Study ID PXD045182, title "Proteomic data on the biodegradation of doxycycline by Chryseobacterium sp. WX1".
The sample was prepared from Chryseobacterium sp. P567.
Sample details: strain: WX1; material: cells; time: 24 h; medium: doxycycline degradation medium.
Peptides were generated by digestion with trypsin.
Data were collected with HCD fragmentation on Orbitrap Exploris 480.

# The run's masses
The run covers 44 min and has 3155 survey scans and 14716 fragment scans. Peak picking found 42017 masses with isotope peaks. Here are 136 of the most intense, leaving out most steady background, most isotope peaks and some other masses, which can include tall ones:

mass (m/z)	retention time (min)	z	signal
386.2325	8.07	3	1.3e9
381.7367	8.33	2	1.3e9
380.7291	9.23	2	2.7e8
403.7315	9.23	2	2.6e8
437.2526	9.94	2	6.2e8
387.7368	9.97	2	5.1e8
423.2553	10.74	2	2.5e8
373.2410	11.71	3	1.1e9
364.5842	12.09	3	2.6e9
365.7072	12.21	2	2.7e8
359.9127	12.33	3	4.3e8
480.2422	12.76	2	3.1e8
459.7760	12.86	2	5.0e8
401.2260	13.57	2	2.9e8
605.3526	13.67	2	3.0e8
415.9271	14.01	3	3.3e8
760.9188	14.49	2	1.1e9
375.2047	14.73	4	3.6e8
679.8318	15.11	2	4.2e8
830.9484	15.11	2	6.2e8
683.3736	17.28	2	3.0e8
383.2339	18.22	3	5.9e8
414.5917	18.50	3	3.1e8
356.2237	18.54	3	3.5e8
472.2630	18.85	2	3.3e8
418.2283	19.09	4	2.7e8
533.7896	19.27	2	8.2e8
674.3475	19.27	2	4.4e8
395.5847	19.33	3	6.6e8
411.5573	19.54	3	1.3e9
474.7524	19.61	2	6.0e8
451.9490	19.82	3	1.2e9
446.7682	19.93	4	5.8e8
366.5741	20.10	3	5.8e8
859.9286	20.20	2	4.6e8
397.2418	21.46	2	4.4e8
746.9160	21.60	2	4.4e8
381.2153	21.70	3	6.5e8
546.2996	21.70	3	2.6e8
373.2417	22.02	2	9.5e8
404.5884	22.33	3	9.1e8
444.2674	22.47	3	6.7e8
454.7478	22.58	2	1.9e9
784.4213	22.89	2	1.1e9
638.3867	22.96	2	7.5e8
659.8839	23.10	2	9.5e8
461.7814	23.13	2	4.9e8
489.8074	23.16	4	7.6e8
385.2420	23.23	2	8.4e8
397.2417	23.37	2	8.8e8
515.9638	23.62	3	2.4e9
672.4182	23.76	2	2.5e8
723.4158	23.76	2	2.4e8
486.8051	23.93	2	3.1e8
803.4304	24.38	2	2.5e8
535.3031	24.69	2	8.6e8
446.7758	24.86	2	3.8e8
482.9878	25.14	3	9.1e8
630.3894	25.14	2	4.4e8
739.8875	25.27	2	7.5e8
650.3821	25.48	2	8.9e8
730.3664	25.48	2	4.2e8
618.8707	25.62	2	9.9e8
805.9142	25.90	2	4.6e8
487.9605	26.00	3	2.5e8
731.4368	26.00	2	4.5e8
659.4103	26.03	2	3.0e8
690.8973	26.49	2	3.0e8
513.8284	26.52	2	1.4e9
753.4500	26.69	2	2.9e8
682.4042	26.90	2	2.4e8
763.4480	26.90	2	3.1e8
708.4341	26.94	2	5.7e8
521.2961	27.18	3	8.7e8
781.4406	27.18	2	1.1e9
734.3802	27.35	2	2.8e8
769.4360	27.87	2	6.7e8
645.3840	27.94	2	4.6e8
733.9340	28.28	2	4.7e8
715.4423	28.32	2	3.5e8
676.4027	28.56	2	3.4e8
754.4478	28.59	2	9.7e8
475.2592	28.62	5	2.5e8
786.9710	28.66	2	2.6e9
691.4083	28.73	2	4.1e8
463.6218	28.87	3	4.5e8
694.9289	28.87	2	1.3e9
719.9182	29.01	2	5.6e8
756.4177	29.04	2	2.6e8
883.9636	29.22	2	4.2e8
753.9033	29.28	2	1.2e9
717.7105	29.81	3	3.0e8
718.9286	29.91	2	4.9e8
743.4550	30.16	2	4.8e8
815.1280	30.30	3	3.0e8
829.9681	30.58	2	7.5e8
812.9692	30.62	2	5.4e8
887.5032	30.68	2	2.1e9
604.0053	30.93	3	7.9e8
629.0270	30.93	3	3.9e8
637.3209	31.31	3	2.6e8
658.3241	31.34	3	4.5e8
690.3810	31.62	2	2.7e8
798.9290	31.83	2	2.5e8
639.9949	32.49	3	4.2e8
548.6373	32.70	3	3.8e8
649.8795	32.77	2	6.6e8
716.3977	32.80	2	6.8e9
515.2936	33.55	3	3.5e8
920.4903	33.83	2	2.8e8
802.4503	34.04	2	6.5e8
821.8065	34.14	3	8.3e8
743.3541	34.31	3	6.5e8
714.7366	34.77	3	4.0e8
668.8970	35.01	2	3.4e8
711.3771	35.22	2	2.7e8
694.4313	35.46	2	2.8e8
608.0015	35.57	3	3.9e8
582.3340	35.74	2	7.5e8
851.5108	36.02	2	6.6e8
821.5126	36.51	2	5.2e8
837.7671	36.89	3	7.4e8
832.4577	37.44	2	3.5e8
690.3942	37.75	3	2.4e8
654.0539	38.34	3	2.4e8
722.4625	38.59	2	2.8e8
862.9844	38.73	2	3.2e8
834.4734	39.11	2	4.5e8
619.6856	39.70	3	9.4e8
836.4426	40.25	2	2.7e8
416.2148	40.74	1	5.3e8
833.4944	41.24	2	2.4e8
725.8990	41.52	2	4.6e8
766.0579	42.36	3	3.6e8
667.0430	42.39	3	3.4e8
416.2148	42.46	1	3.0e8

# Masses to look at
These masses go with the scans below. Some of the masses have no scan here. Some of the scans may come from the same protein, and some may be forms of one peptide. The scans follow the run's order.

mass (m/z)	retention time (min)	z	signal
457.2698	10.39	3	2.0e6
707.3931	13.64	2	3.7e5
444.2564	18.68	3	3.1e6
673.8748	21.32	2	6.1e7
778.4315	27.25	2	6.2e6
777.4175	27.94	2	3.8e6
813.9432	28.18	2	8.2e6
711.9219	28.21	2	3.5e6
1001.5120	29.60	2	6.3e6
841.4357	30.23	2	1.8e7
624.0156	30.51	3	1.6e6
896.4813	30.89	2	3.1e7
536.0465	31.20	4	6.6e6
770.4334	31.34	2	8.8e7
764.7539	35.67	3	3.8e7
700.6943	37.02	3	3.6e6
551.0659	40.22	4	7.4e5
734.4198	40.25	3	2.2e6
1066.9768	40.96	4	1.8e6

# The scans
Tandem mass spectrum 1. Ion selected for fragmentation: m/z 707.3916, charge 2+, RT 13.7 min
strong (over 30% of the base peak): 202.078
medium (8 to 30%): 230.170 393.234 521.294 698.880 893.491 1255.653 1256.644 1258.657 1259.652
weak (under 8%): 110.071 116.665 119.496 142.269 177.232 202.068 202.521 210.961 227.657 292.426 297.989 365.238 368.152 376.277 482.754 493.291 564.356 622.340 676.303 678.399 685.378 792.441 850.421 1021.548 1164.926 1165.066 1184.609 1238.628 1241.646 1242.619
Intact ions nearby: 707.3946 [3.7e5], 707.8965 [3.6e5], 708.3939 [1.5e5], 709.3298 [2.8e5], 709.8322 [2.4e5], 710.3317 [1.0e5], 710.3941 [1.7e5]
What it could be:
#1 (+229.16)-YQTNNSTK(+229.16) - confident
From: Tetratricopeptide repeat protein (EU348_00025, A0A411DH07, Chryseobacterium indologenes)
Peak assignments: 230.170: tag ion | 365.238: a1 | 376.277: y1 | 393.234: b1 | 521.294: b2 | 564.356: y3 | 622.340: b3 | 678.399: y4 | 698.880: precursor-NH3²⁺ | 792.441: y5 | 850.421: b5 | 893.491: y6 | 1021.548: y7

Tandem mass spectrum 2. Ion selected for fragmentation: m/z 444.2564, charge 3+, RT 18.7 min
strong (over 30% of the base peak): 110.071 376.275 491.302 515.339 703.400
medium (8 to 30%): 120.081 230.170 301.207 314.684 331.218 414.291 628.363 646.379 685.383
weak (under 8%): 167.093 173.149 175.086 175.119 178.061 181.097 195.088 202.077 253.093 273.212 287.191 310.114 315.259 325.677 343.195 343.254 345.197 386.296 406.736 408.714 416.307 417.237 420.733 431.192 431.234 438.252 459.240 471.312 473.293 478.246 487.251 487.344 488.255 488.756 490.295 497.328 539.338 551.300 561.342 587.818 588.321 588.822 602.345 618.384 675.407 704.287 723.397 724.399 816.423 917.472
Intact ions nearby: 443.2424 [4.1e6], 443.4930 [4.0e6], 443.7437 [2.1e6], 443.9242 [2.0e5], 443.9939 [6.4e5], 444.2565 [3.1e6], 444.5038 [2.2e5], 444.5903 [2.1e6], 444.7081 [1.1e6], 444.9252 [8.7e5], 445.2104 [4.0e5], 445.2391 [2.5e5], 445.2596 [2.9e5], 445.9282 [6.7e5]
What it could be:
#1 (+229.16)-AITMGHDK(+229.16) - confident
From: Ferritin-like domain-containing protein (EG352_02930, A0AAD0YR60, Chryseobacterium indologenes)
Peak assignments: 110.071: Imm-H | 167.093: int(GH-CO) | 195.088: int(GH) | 230.170: tag ion | 253.093: int(HD) | 273.212: a1 | 301.207: b1 | 310.114: int(GHD) | 314.684: y3²⁺ | 343.195: y4²⁺ | 376.275: y1 | 386.296: a2 | 408.714: y5²⁺ | 414.291: b2 | 420.733: b6²⁺ | 438.252: precursor-H2O³⁺ | 459.240: y6²⁺ | 473.293: y2-H2O | 478.246: b7²⁺ | 487.344: a3 | 491.302: y2 | 497.328: b3-H2O | 515.339: b3 | 618.384: a4 | 628.363: y3 | 646.379: b4 | 675.407: a5 | 685.383: y4 | 703.400: b5 | 816.423: y5 | 917.472: y6

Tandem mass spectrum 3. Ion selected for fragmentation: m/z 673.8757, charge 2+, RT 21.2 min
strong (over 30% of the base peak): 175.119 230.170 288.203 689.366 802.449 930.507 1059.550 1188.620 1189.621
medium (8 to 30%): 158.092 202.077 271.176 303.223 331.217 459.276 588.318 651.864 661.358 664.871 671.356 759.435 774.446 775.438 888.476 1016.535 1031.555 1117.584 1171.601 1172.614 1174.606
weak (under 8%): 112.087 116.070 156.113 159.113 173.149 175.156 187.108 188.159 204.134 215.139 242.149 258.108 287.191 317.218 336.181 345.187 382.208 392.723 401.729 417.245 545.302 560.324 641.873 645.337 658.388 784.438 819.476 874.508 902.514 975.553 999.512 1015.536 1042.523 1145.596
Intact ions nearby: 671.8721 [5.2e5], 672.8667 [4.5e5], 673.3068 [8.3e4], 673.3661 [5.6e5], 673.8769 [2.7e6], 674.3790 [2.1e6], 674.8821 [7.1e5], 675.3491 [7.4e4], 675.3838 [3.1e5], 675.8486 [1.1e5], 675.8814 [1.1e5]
What it could be:
#1 (+229.16)-TQETLQEIR - confident
From: Asparaginase (EG352_19910, A0AAD0YYX1, Chryseobacterium indologenes)
Peak assignments: 112.087: Imm-R-NH3 | 158.092: y1-NH3 | 175.119: y1 | 215.139: int(TL) | 230.170: tag ion | 242.149: int(LQ) | 258.108: int(QE) | 271.176: y2-NH3 | 288.203: y2 | 303.223: a1 | 331.217: b1 | 417.245: y3 | 459.276: b2 | 545.302: y4 | 560.324: a3 | 588.318: b3 | 658.388: y5 | 664.871: precursor-H2O²⁺ | 671.356: b4-H2O | 689.366: b4 | 759.435: y6 | 784.438: b5-H2O | 802.449: b5 | 888.476: y7 | 902.514: a6 | 930.507: b6 | 999.512: y8-NH3 | 1016.535: y8 | 1031.555: a7 | 1042.523: b7-NH3 | 1059.550: b7

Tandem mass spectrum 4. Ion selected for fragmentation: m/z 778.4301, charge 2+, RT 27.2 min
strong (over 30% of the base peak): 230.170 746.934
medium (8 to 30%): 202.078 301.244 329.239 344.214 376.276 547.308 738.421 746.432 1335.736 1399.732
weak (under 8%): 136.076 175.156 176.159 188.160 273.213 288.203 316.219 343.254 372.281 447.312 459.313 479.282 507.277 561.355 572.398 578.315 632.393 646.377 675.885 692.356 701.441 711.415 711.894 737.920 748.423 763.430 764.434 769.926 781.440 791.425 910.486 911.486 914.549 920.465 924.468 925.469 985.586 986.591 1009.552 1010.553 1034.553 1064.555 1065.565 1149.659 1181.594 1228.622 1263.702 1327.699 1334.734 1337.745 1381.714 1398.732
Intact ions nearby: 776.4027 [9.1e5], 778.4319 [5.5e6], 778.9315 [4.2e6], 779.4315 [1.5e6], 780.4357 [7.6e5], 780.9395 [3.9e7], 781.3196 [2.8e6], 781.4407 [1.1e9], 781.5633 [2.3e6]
What it could be:
#1 (+229.16)-NYANVELM(+15.99)K(+229.16) - probable
From: Tetratricopeptide repeat protein (EU348_00025, A0A411DH07, Chryseobacterium indologenes)
Peak assignments: 136.076: Imm-Y | 230.170: tag ion | 316.219: a1 | 344.214: b1 | 376.276: y1 | 459.313: y2-CH4SO | 479.282: a2 | 507.277: b2 | 572.398: y3-CH4SO | 578.315: b3 | 692.356: b4 | 701.441: y4-CH4SO | 746.432: precursor-CH4SO²⁺ | 763.430: a5 | 791.425: b5 | 914.549: y6-CH4SO | 920.465: b6 | 985.586: y7-CH4SO

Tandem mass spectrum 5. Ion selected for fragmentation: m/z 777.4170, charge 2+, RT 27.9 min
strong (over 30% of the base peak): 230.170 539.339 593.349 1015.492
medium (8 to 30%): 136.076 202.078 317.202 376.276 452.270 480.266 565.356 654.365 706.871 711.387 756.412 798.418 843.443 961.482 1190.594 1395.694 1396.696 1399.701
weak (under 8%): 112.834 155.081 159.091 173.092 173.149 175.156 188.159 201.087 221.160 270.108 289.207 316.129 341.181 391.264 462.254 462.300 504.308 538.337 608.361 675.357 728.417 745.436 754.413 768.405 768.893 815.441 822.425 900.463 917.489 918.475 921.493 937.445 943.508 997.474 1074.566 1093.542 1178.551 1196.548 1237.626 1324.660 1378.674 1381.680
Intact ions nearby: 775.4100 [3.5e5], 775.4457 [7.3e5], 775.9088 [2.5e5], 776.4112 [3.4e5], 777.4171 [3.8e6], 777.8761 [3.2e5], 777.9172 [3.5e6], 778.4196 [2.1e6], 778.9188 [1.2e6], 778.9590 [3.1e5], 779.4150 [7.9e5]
What it could be:
#1 (+229.16)-SYLYSGN(+0.98)YK(+229.16) - confident
From: Tetratricopeptide repeat protein (EU348_00025, A0A411DH07, Chryseobacterium indologenes)
Peak assignments: 136.076: Imm-Y | 230.170: tag ion | 289.207: a1 | 317.202: b1 | 376.276: y1 | 452.270: a2 | 462.254: b2-H2O | 480.266: b2 | 539.339: y2 | 565.356: a3 | 593.349: b3 | 654.365: y3 | 711.387: y4 | 728.417: a4 | 756.412: b4 | 768.405: precursor-H2O²⁺ | 798.418: y5 | 843.443: b5 | 900.463: b6 | 961.482: y6 | 997.474: b7-H2O | 1015.492: b7 | 1074.566: y7 | 1178.551: b8 | 1237.626: y8

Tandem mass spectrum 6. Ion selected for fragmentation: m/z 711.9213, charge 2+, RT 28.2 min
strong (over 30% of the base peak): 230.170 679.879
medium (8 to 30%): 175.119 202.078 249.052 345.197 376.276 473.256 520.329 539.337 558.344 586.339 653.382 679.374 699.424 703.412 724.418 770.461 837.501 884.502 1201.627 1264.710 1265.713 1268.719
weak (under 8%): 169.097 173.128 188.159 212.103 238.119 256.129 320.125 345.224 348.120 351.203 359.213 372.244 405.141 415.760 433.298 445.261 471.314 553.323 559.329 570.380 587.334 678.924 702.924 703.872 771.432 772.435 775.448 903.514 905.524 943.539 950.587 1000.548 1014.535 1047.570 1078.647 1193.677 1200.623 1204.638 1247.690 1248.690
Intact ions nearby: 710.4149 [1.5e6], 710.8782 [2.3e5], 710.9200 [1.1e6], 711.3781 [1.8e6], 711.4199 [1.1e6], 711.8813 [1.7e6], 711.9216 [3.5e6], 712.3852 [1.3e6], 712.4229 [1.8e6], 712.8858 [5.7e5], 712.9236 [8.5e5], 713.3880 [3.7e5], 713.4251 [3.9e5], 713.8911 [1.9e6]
What it could be:
#1 (+229.16)-DQIIANYK(+229.16) - confident
From: Tetratricopeptide repeat protein (EU348_00025, A0A411DH07, Chryseobacterium indologenes)
Peak assignments: 230.170: tag ion | 345.197: b1 | 376.276: y1 | 445.261: a2 | 473.256: b2 | 539.337: y2 | 558.344: a3 | 586.339: b3 | 653.382: y3 | 699.424: b4 | 703.412: precursor-NH3²⁺ | 724.418: y4 | 770.461: b5 | 837.501: y5 | 884.502: b6 | 950.587: y6 | 1047.570: b7 | 1078.647: y7

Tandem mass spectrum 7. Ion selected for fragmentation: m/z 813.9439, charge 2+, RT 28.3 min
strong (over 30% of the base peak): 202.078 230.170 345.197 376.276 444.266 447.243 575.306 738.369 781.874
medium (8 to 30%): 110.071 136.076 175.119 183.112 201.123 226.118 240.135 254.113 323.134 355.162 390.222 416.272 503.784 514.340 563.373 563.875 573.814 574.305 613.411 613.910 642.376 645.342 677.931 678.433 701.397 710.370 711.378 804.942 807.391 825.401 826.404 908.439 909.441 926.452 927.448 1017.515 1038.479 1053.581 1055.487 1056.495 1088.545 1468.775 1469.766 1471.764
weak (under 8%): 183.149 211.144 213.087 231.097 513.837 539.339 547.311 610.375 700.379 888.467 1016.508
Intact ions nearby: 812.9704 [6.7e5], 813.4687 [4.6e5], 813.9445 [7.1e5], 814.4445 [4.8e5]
What it could be:
#1 (+229.16)-GATDALEEAYK(+229.16) via the M+1 peak - confident
From: Tetratricopeptide repeat protein (EU348_00025, A0A411DH07, Chryseobacterium indologenes)
Peak assignments: 136.076: Imm-Y | 230.170: tag ion | 376.276: y1 | 539.339: y2 | 574.305: b4 | 575.306: y8-H2O²⁺ | 610.375: y3 | 645.342: b5 | 1016.508: b8 | 1017.515: b8+i

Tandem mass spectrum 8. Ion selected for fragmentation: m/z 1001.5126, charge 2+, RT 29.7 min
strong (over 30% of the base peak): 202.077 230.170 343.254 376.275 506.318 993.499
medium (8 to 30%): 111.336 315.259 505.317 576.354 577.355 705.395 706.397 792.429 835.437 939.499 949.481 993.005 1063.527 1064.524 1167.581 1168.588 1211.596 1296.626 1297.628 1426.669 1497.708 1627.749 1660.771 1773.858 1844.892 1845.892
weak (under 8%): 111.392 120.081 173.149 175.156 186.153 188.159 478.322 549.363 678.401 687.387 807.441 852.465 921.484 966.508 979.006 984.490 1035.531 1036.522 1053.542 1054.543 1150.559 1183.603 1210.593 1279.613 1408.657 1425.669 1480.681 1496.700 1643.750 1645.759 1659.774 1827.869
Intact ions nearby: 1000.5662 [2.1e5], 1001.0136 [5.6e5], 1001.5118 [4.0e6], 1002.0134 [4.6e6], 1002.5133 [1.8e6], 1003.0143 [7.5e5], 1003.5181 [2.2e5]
What it could be:
#1 (+229.16)-LYAEENNFSEAEK(+229.16) - confident
From: Tetratricopeptide repeat protein (EU348_00025, A0A411DH07, Chryseobacterium indologenes)
Peak assignments: 120.081: Imm-F | 230.170: tag ion | 315.259: a1 | 343.254: b1 | 376.275: y1 | 478.322: a2 | 505.317: y2 | 506.318: b2 | 549.363: a3 | 576.354: y3 | 577.355: b3 | 678.401: a4 | 687.387: y4-H2O | 705.395: y4 | 706.397: b4 | 792.429: y5 | 807.441: a5 | 835.437: b5 | 921.484: y6-H2O | 939.499: y6 | 949.481: b6 | 993.005: precursor-NH3²⁺ | 993.499: precursor-NH3²⁺+i | 1035.531: y7-H2O | 1036.522: y7-NH3 | 1053.542: y7 | 1054.543: y7+i | 1063.527: b7 | 1064.524: b7+i | 1150.559: y8-NH3 | 1167.581: y8 | 1168.588: y8+i | 1210.593: b8 | 1279.613: b9-H2O | 1296.626: y9 | 1297.628: b9 | 1408.657: b10-H2O | 1425.669: y10 | 1426.669: b10 | 1480.681: b11-NH3 | 1496.700: y11 | 1497.708: b11 | 1659.774: y12

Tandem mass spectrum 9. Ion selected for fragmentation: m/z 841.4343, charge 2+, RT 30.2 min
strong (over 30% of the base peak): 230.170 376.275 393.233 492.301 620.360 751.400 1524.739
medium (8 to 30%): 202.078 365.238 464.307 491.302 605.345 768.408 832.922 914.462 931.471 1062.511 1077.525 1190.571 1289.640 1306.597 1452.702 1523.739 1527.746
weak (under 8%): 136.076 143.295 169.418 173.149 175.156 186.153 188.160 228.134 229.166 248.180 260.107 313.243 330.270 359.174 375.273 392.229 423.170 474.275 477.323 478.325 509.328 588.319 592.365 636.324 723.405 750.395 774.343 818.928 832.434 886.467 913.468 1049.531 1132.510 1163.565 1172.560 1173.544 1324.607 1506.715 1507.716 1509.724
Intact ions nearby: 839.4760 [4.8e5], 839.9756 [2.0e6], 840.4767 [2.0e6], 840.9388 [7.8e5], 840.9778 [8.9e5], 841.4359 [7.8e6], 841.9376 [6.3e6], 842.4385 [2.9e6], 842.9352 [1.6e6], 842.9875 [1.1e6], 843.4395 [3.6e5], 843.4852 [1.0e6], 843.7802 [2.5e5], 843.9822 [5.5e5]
What it could be:
#1 (+229.16)-YVQMYYNDK(+229.16) - confident
From: Tetratricopeptide repeat protein (EU348_00025, A0A411DH07, Chryseobacterium indologenes)
Peak assignments: 136.076: Imm-Y | 228.134: int(VQ) | 230.170: tag ion | 260.107: int(QM) | 359.174: int(VQM) | 365.238: a1 | 376.275: y1 | 393.233: b1 | 423.170: int(QMY) | 464.307: a2 | 474.275: y2-NH3 | 491.302: y2 | 492.301: b2 | 588.319: y3-NH3 | 592.365: a3 | 605.345: y3 | 620.360: b3 | 636.324: y8-H2O²⁺ | 723.405: a4 | 750.395: y4-H2O | 751.400: b4 | 768.408: y4 | 832.434: precursor-H2O²⁺ | 832.922: precursor-NH3²⁺ | 886.467: a5 | 913.468: y5-H2O | 914.462: b5 | 931.471: y5 | 1049.531: a6 | 1062.511: y6 | 1077.525: b6 | 1172.560: y7-H2O | 1190.571: y7 | 1289.640: y8 | 1306.597: b8

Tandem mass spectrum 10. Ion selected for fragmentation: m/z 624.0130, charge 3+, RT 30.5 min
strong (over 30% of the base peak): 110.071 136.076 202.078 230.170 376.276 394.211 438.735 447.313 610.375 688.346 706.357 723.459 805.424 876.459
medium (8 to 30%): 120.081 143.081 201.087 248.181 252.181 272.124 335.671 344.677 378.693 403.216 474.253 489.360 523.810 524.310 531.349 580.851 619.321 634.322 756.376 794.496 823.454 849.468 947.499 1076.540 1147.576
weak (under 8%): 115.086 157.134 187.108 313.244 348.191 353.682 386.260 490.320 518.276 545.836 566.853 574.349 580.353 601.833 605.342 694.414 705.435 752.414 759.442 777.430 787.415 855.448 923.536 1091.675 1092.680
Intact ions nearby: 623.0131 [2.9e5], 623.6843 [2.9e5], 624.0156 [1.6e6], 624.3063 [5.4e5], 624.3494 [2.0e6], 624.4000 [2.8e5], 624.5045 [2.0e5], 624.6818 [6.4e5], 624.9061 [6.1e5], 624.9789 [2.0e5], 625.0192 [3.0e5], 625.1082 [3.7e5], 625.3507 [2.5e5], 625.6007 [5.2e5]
What it could be:
#1 (+229.16)-SSNTSVAAEALYAK(+229.16) - confident
From: Tetratricopeptide repeat protein (EU348_00025, A0A411DH07, Chryseobacterium indologenes)
Peak assignments: 115.086: int(AA-CO) | 136.076: Imm-Y | 143.081: int(AA) | 187.108: int(SV) | 201.087: int(AE) | 230.170: tag ion | 272.124: int(AAE) | 348.191: int(ALY) | 376.276: y1 | 447.313: y2 | 518.276: b3 | 610.375: y3 | 619.321: b4 | 688.346: b5-H2O | 706.357: b5 | 723.459: y4 | 777.430: a6 | 787.415: b6-H2O | 794.496: y5 | 805.424: b6 | 876.459: b7 | 923.536: y6 | 947.499: b8 | 1076.540: b9 | 1147.576: b10

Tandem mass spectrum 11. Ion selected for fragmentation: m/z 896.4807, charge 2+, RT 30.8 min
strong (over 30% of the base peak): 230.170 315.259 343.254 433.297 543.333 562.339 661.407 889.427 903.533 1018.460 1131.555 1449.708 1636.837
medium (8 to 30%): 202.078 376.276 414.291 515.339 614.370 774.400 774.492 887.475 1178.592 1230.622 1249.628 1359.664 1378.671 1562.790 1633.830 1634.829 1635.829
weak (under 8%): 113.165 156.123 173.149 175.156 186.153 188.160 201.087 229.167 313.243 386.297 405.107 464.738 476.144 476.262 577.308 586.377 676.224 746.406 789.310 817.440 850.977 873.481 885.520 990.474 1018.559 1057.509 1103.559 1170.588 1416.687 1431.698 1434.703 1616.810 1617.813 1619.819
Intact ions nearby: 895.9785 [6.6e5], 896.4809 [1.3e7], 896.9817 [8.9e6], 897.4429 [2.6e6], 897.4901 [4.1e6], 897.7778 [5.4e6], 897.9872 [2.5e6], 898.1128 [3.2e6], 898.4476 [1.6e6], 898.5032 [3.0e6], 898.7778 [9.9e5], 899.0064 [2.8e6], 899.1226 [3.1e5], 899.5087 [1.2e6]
What it could be:
#1 (+229.16)-IAEAC(+57.02)DEIVEGK(+229.16) - confident
From: Aspartate ammonia-lyase (aspA, A0A411DQZ0, Chryseobacterium indologenes)
Peak assignments: 201.087: int(AE) | 230.170: tag ion | 315.259: a1 | 343.254: b1 | 376.276: y1 | 386.297: a2 | 405.107: int(C(+57.02)DE) | 414.291: b2 | 433.297: y2 | 476.144: int(EAC(+57.02)D) | 515.339: a3 | 543.333: b3 | 562.339: y3 | 586.377: a4 | 614.370: b4 | 661.407: y4 | 746.406: a5 | 774.400: b5 | 774.492: y5 | 885.520: y6-H2O | 887.475: precursor-H2O²⁺ | 889.427: b6 | 903.533: y6 | 1018.559: y7 | 1103.559: a8 | 1131.555: b8 | 1178.592: y8 | 1230.622: b9 | 1249.628: y9 | 1359.664: b10 | 1378.671: y10 | 1416.687: b11 | 1431.698: y11-H2O | 1449.708: y11

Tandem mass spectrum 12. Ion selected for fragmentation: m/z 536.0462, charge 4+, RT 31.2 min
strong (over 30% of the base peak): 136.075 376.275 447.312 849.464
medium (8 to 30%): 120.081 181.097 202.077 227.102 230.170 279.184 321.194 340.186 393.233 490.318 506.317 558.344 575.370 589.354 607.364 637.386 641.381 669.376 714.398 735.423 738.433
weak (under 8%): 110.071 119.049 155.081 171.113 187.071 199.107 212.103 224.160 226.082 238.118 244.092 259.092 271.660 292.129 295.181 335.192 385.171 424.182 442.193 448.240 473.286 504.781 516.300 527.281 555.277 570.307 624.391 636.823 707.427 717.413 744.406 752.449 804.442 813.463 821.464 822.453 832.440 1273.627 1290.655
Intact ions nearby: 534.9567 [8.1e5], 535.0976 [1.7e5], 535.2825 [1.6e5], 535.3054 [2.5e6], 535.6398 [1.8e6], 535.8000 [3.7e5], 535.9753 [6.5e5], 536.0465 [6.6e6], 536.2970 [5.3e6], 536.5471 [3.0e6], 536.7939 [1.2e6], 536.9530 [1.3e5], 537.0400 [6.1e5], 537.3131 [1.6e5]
What it could be:
#1 (+229.16)-YLTQNPTGEGLYQAK(+229.16) - confident
From: Tetratricopeptide repeat protein (EU348_00025, A0A411DH07, Chryseobacterium indologenes)
Peak assignments: 136.075: Imm-Y | 171.113: int(GL) | 181.097: int(PT-H2O) | 187.071: int(GE) | 199.107: int(PT) | 212.103: int(NP) | 224.160: y2²⁺ | 226.082: int(GEG-H2O) | 230.170: tag ion | 244.092: int(GEG) | 292.129: int(YQ) | 376.275: y1 | 385.171: int(PTGE) | 393.233: b1 | 442.193: int(PTGEG) | 447.312: y2 | 506.317: b2 | 555.277: int(PTGEGL) | 558.344: y3-NH3 | 575.370: y3 | 589.354: b3-H2O | 607.364: b3 | 707.427: a4 | 717.413: b4-H2O | 735.423: b4 | 738.433: y4 | 832.440: b5-NH3 | 849.464: b5 | 1273.627: b10-NH3 | 1290.655: b10

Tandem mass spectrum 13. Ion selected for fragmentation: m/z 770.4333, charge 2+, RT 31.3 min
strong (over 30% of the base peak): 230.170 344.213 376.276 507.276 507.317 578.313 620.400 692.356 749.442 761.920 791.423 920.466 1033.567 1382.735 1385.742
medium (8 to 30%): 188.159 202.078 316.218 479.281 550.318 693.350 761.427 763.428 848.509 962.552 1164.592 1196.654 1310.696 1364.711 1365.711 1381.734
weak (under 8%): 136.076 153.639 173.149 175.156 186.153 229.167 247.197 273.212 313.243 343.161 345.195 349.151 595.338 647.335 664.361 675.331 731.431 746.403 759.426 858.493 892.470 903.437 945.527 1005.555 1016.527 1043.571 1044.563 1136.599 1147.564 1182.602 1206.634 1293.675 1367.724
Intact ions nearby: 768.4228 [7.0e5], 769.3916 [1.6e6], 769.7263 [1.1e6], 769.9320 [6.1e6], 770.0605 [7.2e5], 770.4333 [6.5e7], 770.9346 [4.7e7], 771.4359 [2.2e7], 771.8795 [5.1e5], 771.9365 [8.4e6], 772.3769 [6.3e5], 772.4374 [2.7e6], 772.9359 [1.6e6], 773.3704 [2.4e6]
Against scan 4, this peptide measures about 15.99 Da lighter. Shared peaks include that scan's b1, b2, b3, b4, b5, b6 and y1.
What it could be:
#1 (+229.16)-NYANVELMK(+229.16) - confident
From: Tetratricopeptide repeat protein (EU348_00025, A0A411DH07, Chryseobacterium indologenes)
Peak assignments: 136.076: Imm-Y | 230.170: tag ion | 316.218: a1 | 343.161: int(NVE) | 344.213: b1 | 349.151: int(YAN) | 376.276: y1 | 479.281: a2 | 507.276: b2 | 507.317: y2 | 550.318: a3 | 578.313: b3 | 620.400: y3 | 664.361: a4 | 675.331: b4-NH3 | 692.356: b4 | 731.431: y4-H2O | 749.442: y4 | 761.427: precursor-H2O²⁺ | 761.920: precursor-NH3²⁺ | 763.428: a5 | 791.423: b5 | 848.509: y5 | 892.470: a6 | 903.437: b6-NH3 | 920.466: b6 | 945.527: y6-NH3 | 962.552: y6 | 1016.527: b7-NH3 | 1136.599: a8 | 1147.564: b8-NH3 | 1164.592: b8 | 1196.654: y8

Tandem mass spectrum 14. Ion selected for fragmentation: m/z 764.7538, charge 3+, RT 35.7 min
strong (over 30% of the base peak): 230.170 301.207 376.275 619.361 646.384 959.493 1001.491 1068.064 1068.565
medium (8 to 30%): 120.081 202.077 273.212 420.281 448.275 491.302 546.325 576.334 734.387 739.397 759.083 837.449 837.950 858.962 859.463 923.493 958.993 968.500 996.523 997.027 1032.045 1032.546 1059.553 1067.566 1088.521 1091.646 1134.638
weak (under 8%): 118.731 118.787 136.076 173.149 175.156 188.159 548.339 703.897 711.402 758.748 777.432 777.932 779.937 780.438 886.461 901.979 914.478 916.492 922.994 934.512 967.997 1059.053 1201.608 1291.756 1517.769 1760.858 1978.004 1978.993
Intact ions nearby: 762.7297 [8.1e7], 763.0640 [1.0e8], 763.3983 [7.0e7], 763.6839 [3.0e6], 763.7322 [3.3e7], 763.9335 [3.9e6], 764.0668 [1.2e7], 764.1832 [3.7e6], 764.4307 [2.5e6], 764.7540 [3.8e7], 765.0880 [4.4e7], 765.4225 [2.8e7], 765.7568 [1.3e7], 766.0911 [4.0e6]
What it could be:
#1 (+229.16)-AFQYFDSIK(+229.16)DQDK(+229.16) - confident
From: Tetratricopeptide repeat protein (EU348_00025, A0A411DH07, Chryseobacterium indologenes)
Peak assignments: 120.081: Imm-F | 136.076: Imm-Y | 230.170: tag ion | 273.212: a1 | 301.207: b1 | 376.275: y1 | 420.281: a2 | 448.275: b2 | 491.302: y2 | 546.325: y5²⁺ | 548.339: a3 | 576.334: b3 | 619.361: y3 | 646.384: y7²⁺ | 703.897: y8²⁺ | 711.402: a4 | 734.387: y4 | 739.397: b4 | 758.748: precursor-H2O³⁺ | 759.083: precursor-NH3³⁺ | 777.432: y9²⁺ | 777.932: y9²⁺+i | 779.937: b9²⁺ | 780.438: b9²⁺+i | 837.449: b10²⁺ | 837.950: b10²⁺+i | 858.962: y10²⁺ | 859.463: y10²⁺+i | 886.461: b5 | 914.478: y11-NH3²⁺ | 922.994: y11²⁺ | 923.493: y11²⁺+i | 958.993: b12²⁺ | 959.493: b12²⁺+i | 996.523: y12²⁺ | 1001.491: b6 | 1088.521: b7 | 1091.646: y5 | 1201.608: b8 | 1291.756: y7

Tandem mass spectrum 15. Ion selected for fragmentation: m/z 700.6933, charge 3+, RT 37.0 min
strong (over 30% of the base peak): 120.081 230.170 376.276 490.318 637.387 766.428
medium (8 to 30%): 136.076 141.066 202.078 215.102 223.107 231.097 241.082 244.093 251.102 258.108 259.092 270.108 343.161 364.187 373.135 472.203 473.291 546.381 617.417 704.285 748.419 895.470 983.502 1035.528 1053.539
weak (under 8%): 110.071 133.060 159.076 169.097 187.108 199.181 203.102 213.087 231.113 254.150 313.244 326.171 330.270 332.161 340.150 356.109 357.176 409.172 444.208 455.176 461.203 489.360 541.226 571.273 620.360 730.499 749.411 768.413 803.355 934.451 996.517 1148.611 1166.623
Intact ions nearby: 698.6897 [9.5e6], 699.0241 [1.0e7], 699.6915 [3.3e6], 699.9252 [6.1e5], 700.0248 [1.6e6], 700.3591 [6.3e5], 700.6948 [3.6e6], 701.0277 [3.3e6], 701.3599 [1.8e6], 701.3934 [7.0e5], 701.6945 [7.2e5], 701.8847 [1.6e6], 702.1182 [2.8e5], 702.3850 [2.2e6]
What it could be:
#1 VDQEVSYLLGTEEFNK(+229.16) - confident
From: Tetratricopeptide repeat protein (EU348_00025, A0A411DH07, Chryseobacterium indologenes)
Peak assignments: 120.081: Imm-F | 136.076: Imm-Y | 141.066: int(GT-H2O) | 159.076: int(GT) | 187.108: a2 | 203.102: int(TE-CO) | 213.087: int(TE-H2O) | 215.102: b2 | 223.107: int(SY-CO) | 230.170: tag ion | 231.097: int(TE) | 241.082: int(EE-H2O) | 244.093: int(DQ) | 251.102: int(SY) | 258.108: int(QE) | 259.092: int(EE) | 343.161: b3 | 357.176: int(QEV) | 364.187: int(SYL) | 373.135: int(DQE) | 376.276: y1 | 444.208: a4 | 455.176: b4-NH3 | 472.203: b4 | 473.291: y2-NH3 | 490.318: y2 | 571.273: b5 | 620.360: y3-NH3 | 637.387: y3 | 748.419: y4-H2O | 766.428: y4 | 803.355: b7-H2O | 895.470: y5 | 934.451: b8 | 996.517: y6 | 1035.528: y7-H2O | 1053.539: y7 | 1148.611: y8-H2O | 1166.623: y8

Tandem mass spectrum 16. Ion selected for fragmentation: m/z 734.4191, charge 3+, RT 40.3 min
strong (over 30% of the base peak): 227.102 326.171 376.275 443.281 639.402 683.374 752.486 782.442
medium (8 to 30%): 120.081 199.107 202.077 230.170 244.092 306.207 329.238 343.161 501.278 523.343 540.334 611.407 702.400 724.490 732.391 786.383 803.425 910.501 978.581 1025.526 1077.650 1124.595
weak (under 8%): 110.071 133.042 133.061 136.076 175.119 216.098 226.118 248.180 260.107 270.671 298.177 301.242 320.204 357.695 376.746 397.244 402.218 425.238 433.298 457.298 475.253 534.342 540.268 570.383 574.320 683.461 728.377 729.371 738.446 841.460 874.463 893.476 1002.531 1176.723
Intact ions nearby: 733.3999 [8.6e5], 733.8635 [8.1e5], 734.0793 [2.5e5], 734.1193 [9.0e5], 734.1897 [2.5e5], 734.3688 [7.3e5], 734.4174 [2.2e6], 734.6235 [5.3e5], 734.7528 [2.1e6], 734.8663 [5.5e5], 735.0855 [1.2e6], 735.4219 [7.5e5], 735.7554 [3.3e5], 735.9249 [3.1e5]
What it could be:
#1 (+229.16)-VNPVIPEVVN(+0.98)QVC(+57.02)FK(+229.16) - confident
From: Aspartate ammonia-lyase (aspA, A0A411DQZ0, Chryseobacterium indologenes)
Peak assignments: 120.081: Imm-F | 133.042: Imm-C(cam) | 199.107: int(PE-CO) | 216.098: int(N(+0.98)Q-CO) | 227.102: int(PE) | 230.170: tag ion | 244.092: int(N(+0.98)Q) | 260.107: int(VC(+57.02)) | 301.242: a1 | 326.171: int(PEV) | 329.238: b1 | 343.161: int(VN(+0.98)Q) | 376.275: y1 | 425.238: int(PEVV) | 443.281: b2 | 523.343: y2 | 540.268: int(PEVVN(+0.98)) | 540.334: b3 | 611.407: a4 | 639.402: b4 | 683.374: y3 | 724.490: a5 | 752.486: b5 | 782.442: y4 | 893.476: y5-NH3 | 910.501: y5 | 978.581: b7 | 1025.526: y6 | 1077.650: b8 | 1124.595: y7 | 1176.723: b9

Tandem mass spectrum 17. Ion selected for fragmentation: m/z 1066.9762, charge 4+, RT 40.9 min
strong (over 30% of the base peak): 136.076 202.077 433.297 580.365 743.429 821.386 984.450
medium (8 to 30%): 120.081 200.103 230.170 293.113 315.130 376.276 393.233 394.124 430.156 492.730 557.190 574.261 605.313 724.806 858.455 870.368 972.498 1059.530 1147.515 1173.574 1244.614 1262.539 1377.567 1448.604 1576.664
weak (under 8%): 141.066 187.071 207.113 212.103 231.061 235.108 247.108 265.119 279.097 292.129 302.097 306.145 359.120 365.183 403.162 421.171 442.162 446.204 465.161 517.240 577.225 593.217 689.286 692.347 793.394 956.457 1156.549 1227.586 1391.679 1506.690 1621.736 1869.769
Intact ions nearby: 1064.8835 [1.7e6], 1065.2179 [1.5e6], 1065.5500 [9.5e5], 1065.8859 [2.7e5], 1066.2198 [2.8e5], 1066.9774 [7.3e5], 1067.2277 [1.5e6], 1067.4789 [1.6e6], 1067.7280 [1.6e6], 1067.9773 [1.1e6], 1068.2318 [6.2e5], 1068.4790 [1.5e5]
What it could be:
#1 (+229.16)-YPDSEYYDDAQYEIGTAYAAQDDFANSNDYFGK(+229.16) - confident
From: Tetratricopeptide repeat protein (EU348_00025, A0A411DH07, Chryseobacterium indologenes)
Peak assignments: 120.081: Imm-F | 136.076: Imm-Y | 187.071: int(DA) | 200.103: int(AQ) | 207.113: int(AY-CO) | 230.170: tag ion | 231.061: int(DD) | 235.108: int(AY) | 265.119: int(EY-CO) | 279.097: int(YD) | 292.129: int(QY) | 293.113: int(EY) | 302.097: int(DDA) | 306.145: int(AYA) | 315.130: int(DAQ) | 359.120: int(QDD) | 376.276: y1 | 393.233: b1 | 394.124: int(YDD) | 403.162: int(QYE-H2O) | 421.171: int(QYE) | 430.156: int(DDAQ) | 433.297: y2 | 442.162: int(YYD) | 465.161: int(YDDA) | 557.190: int(YYDD) | 580.365: y3 | 605.313: b3 | 692.347: b4 | 743.429: y4 | 793.394: a5 | 821.386: b5 | 858.455: y5 | 956.457: a6 | 972.498: y6 | 984.450: b6 | 1059.530: y7 | 1147.515: b7 | 1156.549: y8-NH3 | 1173.574: y8 | 1227.586: y9-NH3 | 1244.614: y9 | 1262.539: b8 | 1377.567: b9 | 1391.679: y10 | 1448.604: b10 | 1576.664: b11 | 1621.736: y12

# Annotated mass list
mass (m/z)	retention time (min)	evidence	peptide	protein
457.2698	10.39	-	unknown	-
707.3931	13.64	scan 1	(+229.16)-YQTNNSTK(+229.16)	Tetratricopeptide repeat protein (A0A411DH07)
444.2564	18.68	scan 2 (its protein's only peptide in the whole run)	(+229.16)-AITMGHDK(+229.16)	Ferritin-like domain-containing protein (A0AAD0YR60) (rests on one peptide)
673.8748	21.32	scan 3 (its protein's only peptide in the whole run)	(+229.16)-TQETLQEIR	Asparaginase (A0AAD0YYX1) (rests on one peptide)
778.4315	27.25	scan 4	(+229.16)-NYANVELM(+15.99)K(+229.16)	Tetratricopeptide repeat protein (A0A411DH07)
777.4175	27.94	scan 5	(+229.16)-SYLYSGN(+0.98)YK(+229.16)	Tetratricopeptide repeat protein (A0A411DH07)
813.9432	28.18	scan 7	(+229.16)-GATDALEEAYK(+229.16) via the M+1 peak	Tetratricopeptide repeat protein (A0A411DH07)
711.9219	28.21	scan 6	(+229.16)-DQIIANYK(+229.16)	Tetratricopeptide repeat protein (A0A411DH07)
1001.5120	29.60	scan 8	(+229.16)-LYAEENNFSEAEK(+229.16)	Tetratricopeptide repeat protein (A0A411DH07)
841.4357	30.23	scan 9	(+229.16)-YVQMYYNDK(+229.16)	Tetratricopeptide repeat protein (A0A411DH07)
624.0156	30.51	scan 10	(+229.16)-SSNTSVAAEALYAK(+229.16)	Tetratricopeptide repeat protein (A0A411DH07)
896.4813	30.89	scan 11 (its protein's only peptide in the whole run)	(+229.16)-IAEAC(+57.02)DEIVEGK(+229.16)	aspA (rests on one peptide)
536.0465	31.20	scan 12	(+229.16)-YLTQNPTGEGLYQAK(+229.16)	Tetratricopeptide repeat protein (A0A411DH07)
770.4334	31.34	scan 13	(+229.16)-NYANVELMK(+229.16)	Tetratricopeptide repeat protein (A0A411DH07)
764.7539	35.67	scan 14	(+229.16)-AFQYFDSIK(+229.16)DQDK(+229.16)	Tetratricopeptide repeat protein (A0A411DH07)
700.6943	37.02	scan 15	VDQEVSYLLGTEEFNK(+229.16)	Tetratricopeptide repeat protein (A0A411DH07)
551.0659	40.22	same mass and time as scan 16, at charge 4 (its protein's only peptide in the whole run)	(+229.16)-VNPVIPEVVN(+0.98)QVC(+57.02)FK(+229.16)	aspA (rests on one peptide)
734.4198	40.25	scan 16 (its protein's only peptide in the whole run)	(+229.16)-VNPVIPEVVN(+0.98)QVC(+57.02)FK(+229.16)	aspA (rests on one peptide)
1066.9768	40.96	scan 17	(+229.16)-YPDSEYYDDAQYEIGTAYAAQDDFANSNDYFGK(+229.16)	Tetratricopeptide repeat protein (A0A411DH07)

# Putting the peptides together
- Scans 1, 4, 5, 6, 7, 8, 9, 10, 12, 13, 14, 15 and 17: 12 peptides of Tetratricopeptide repeat protein (EU348_00025, A0A411DH07, Chryseobacterium indologenes). These scans cover residues 160-170, 197-209, 218-226, 403-411, 430-445, 601-633, 744-758, 766-773, 826-847, 893-906 and 962-969 of its 987 residues.
- Scans 11 and 16: 2 peptides of Aspartate ammonia-lyase (aspA, A0A411DQZ0, Chryseobacterium indologenes). These scans cover residues 75-86 and 326-340 of its 466 residues.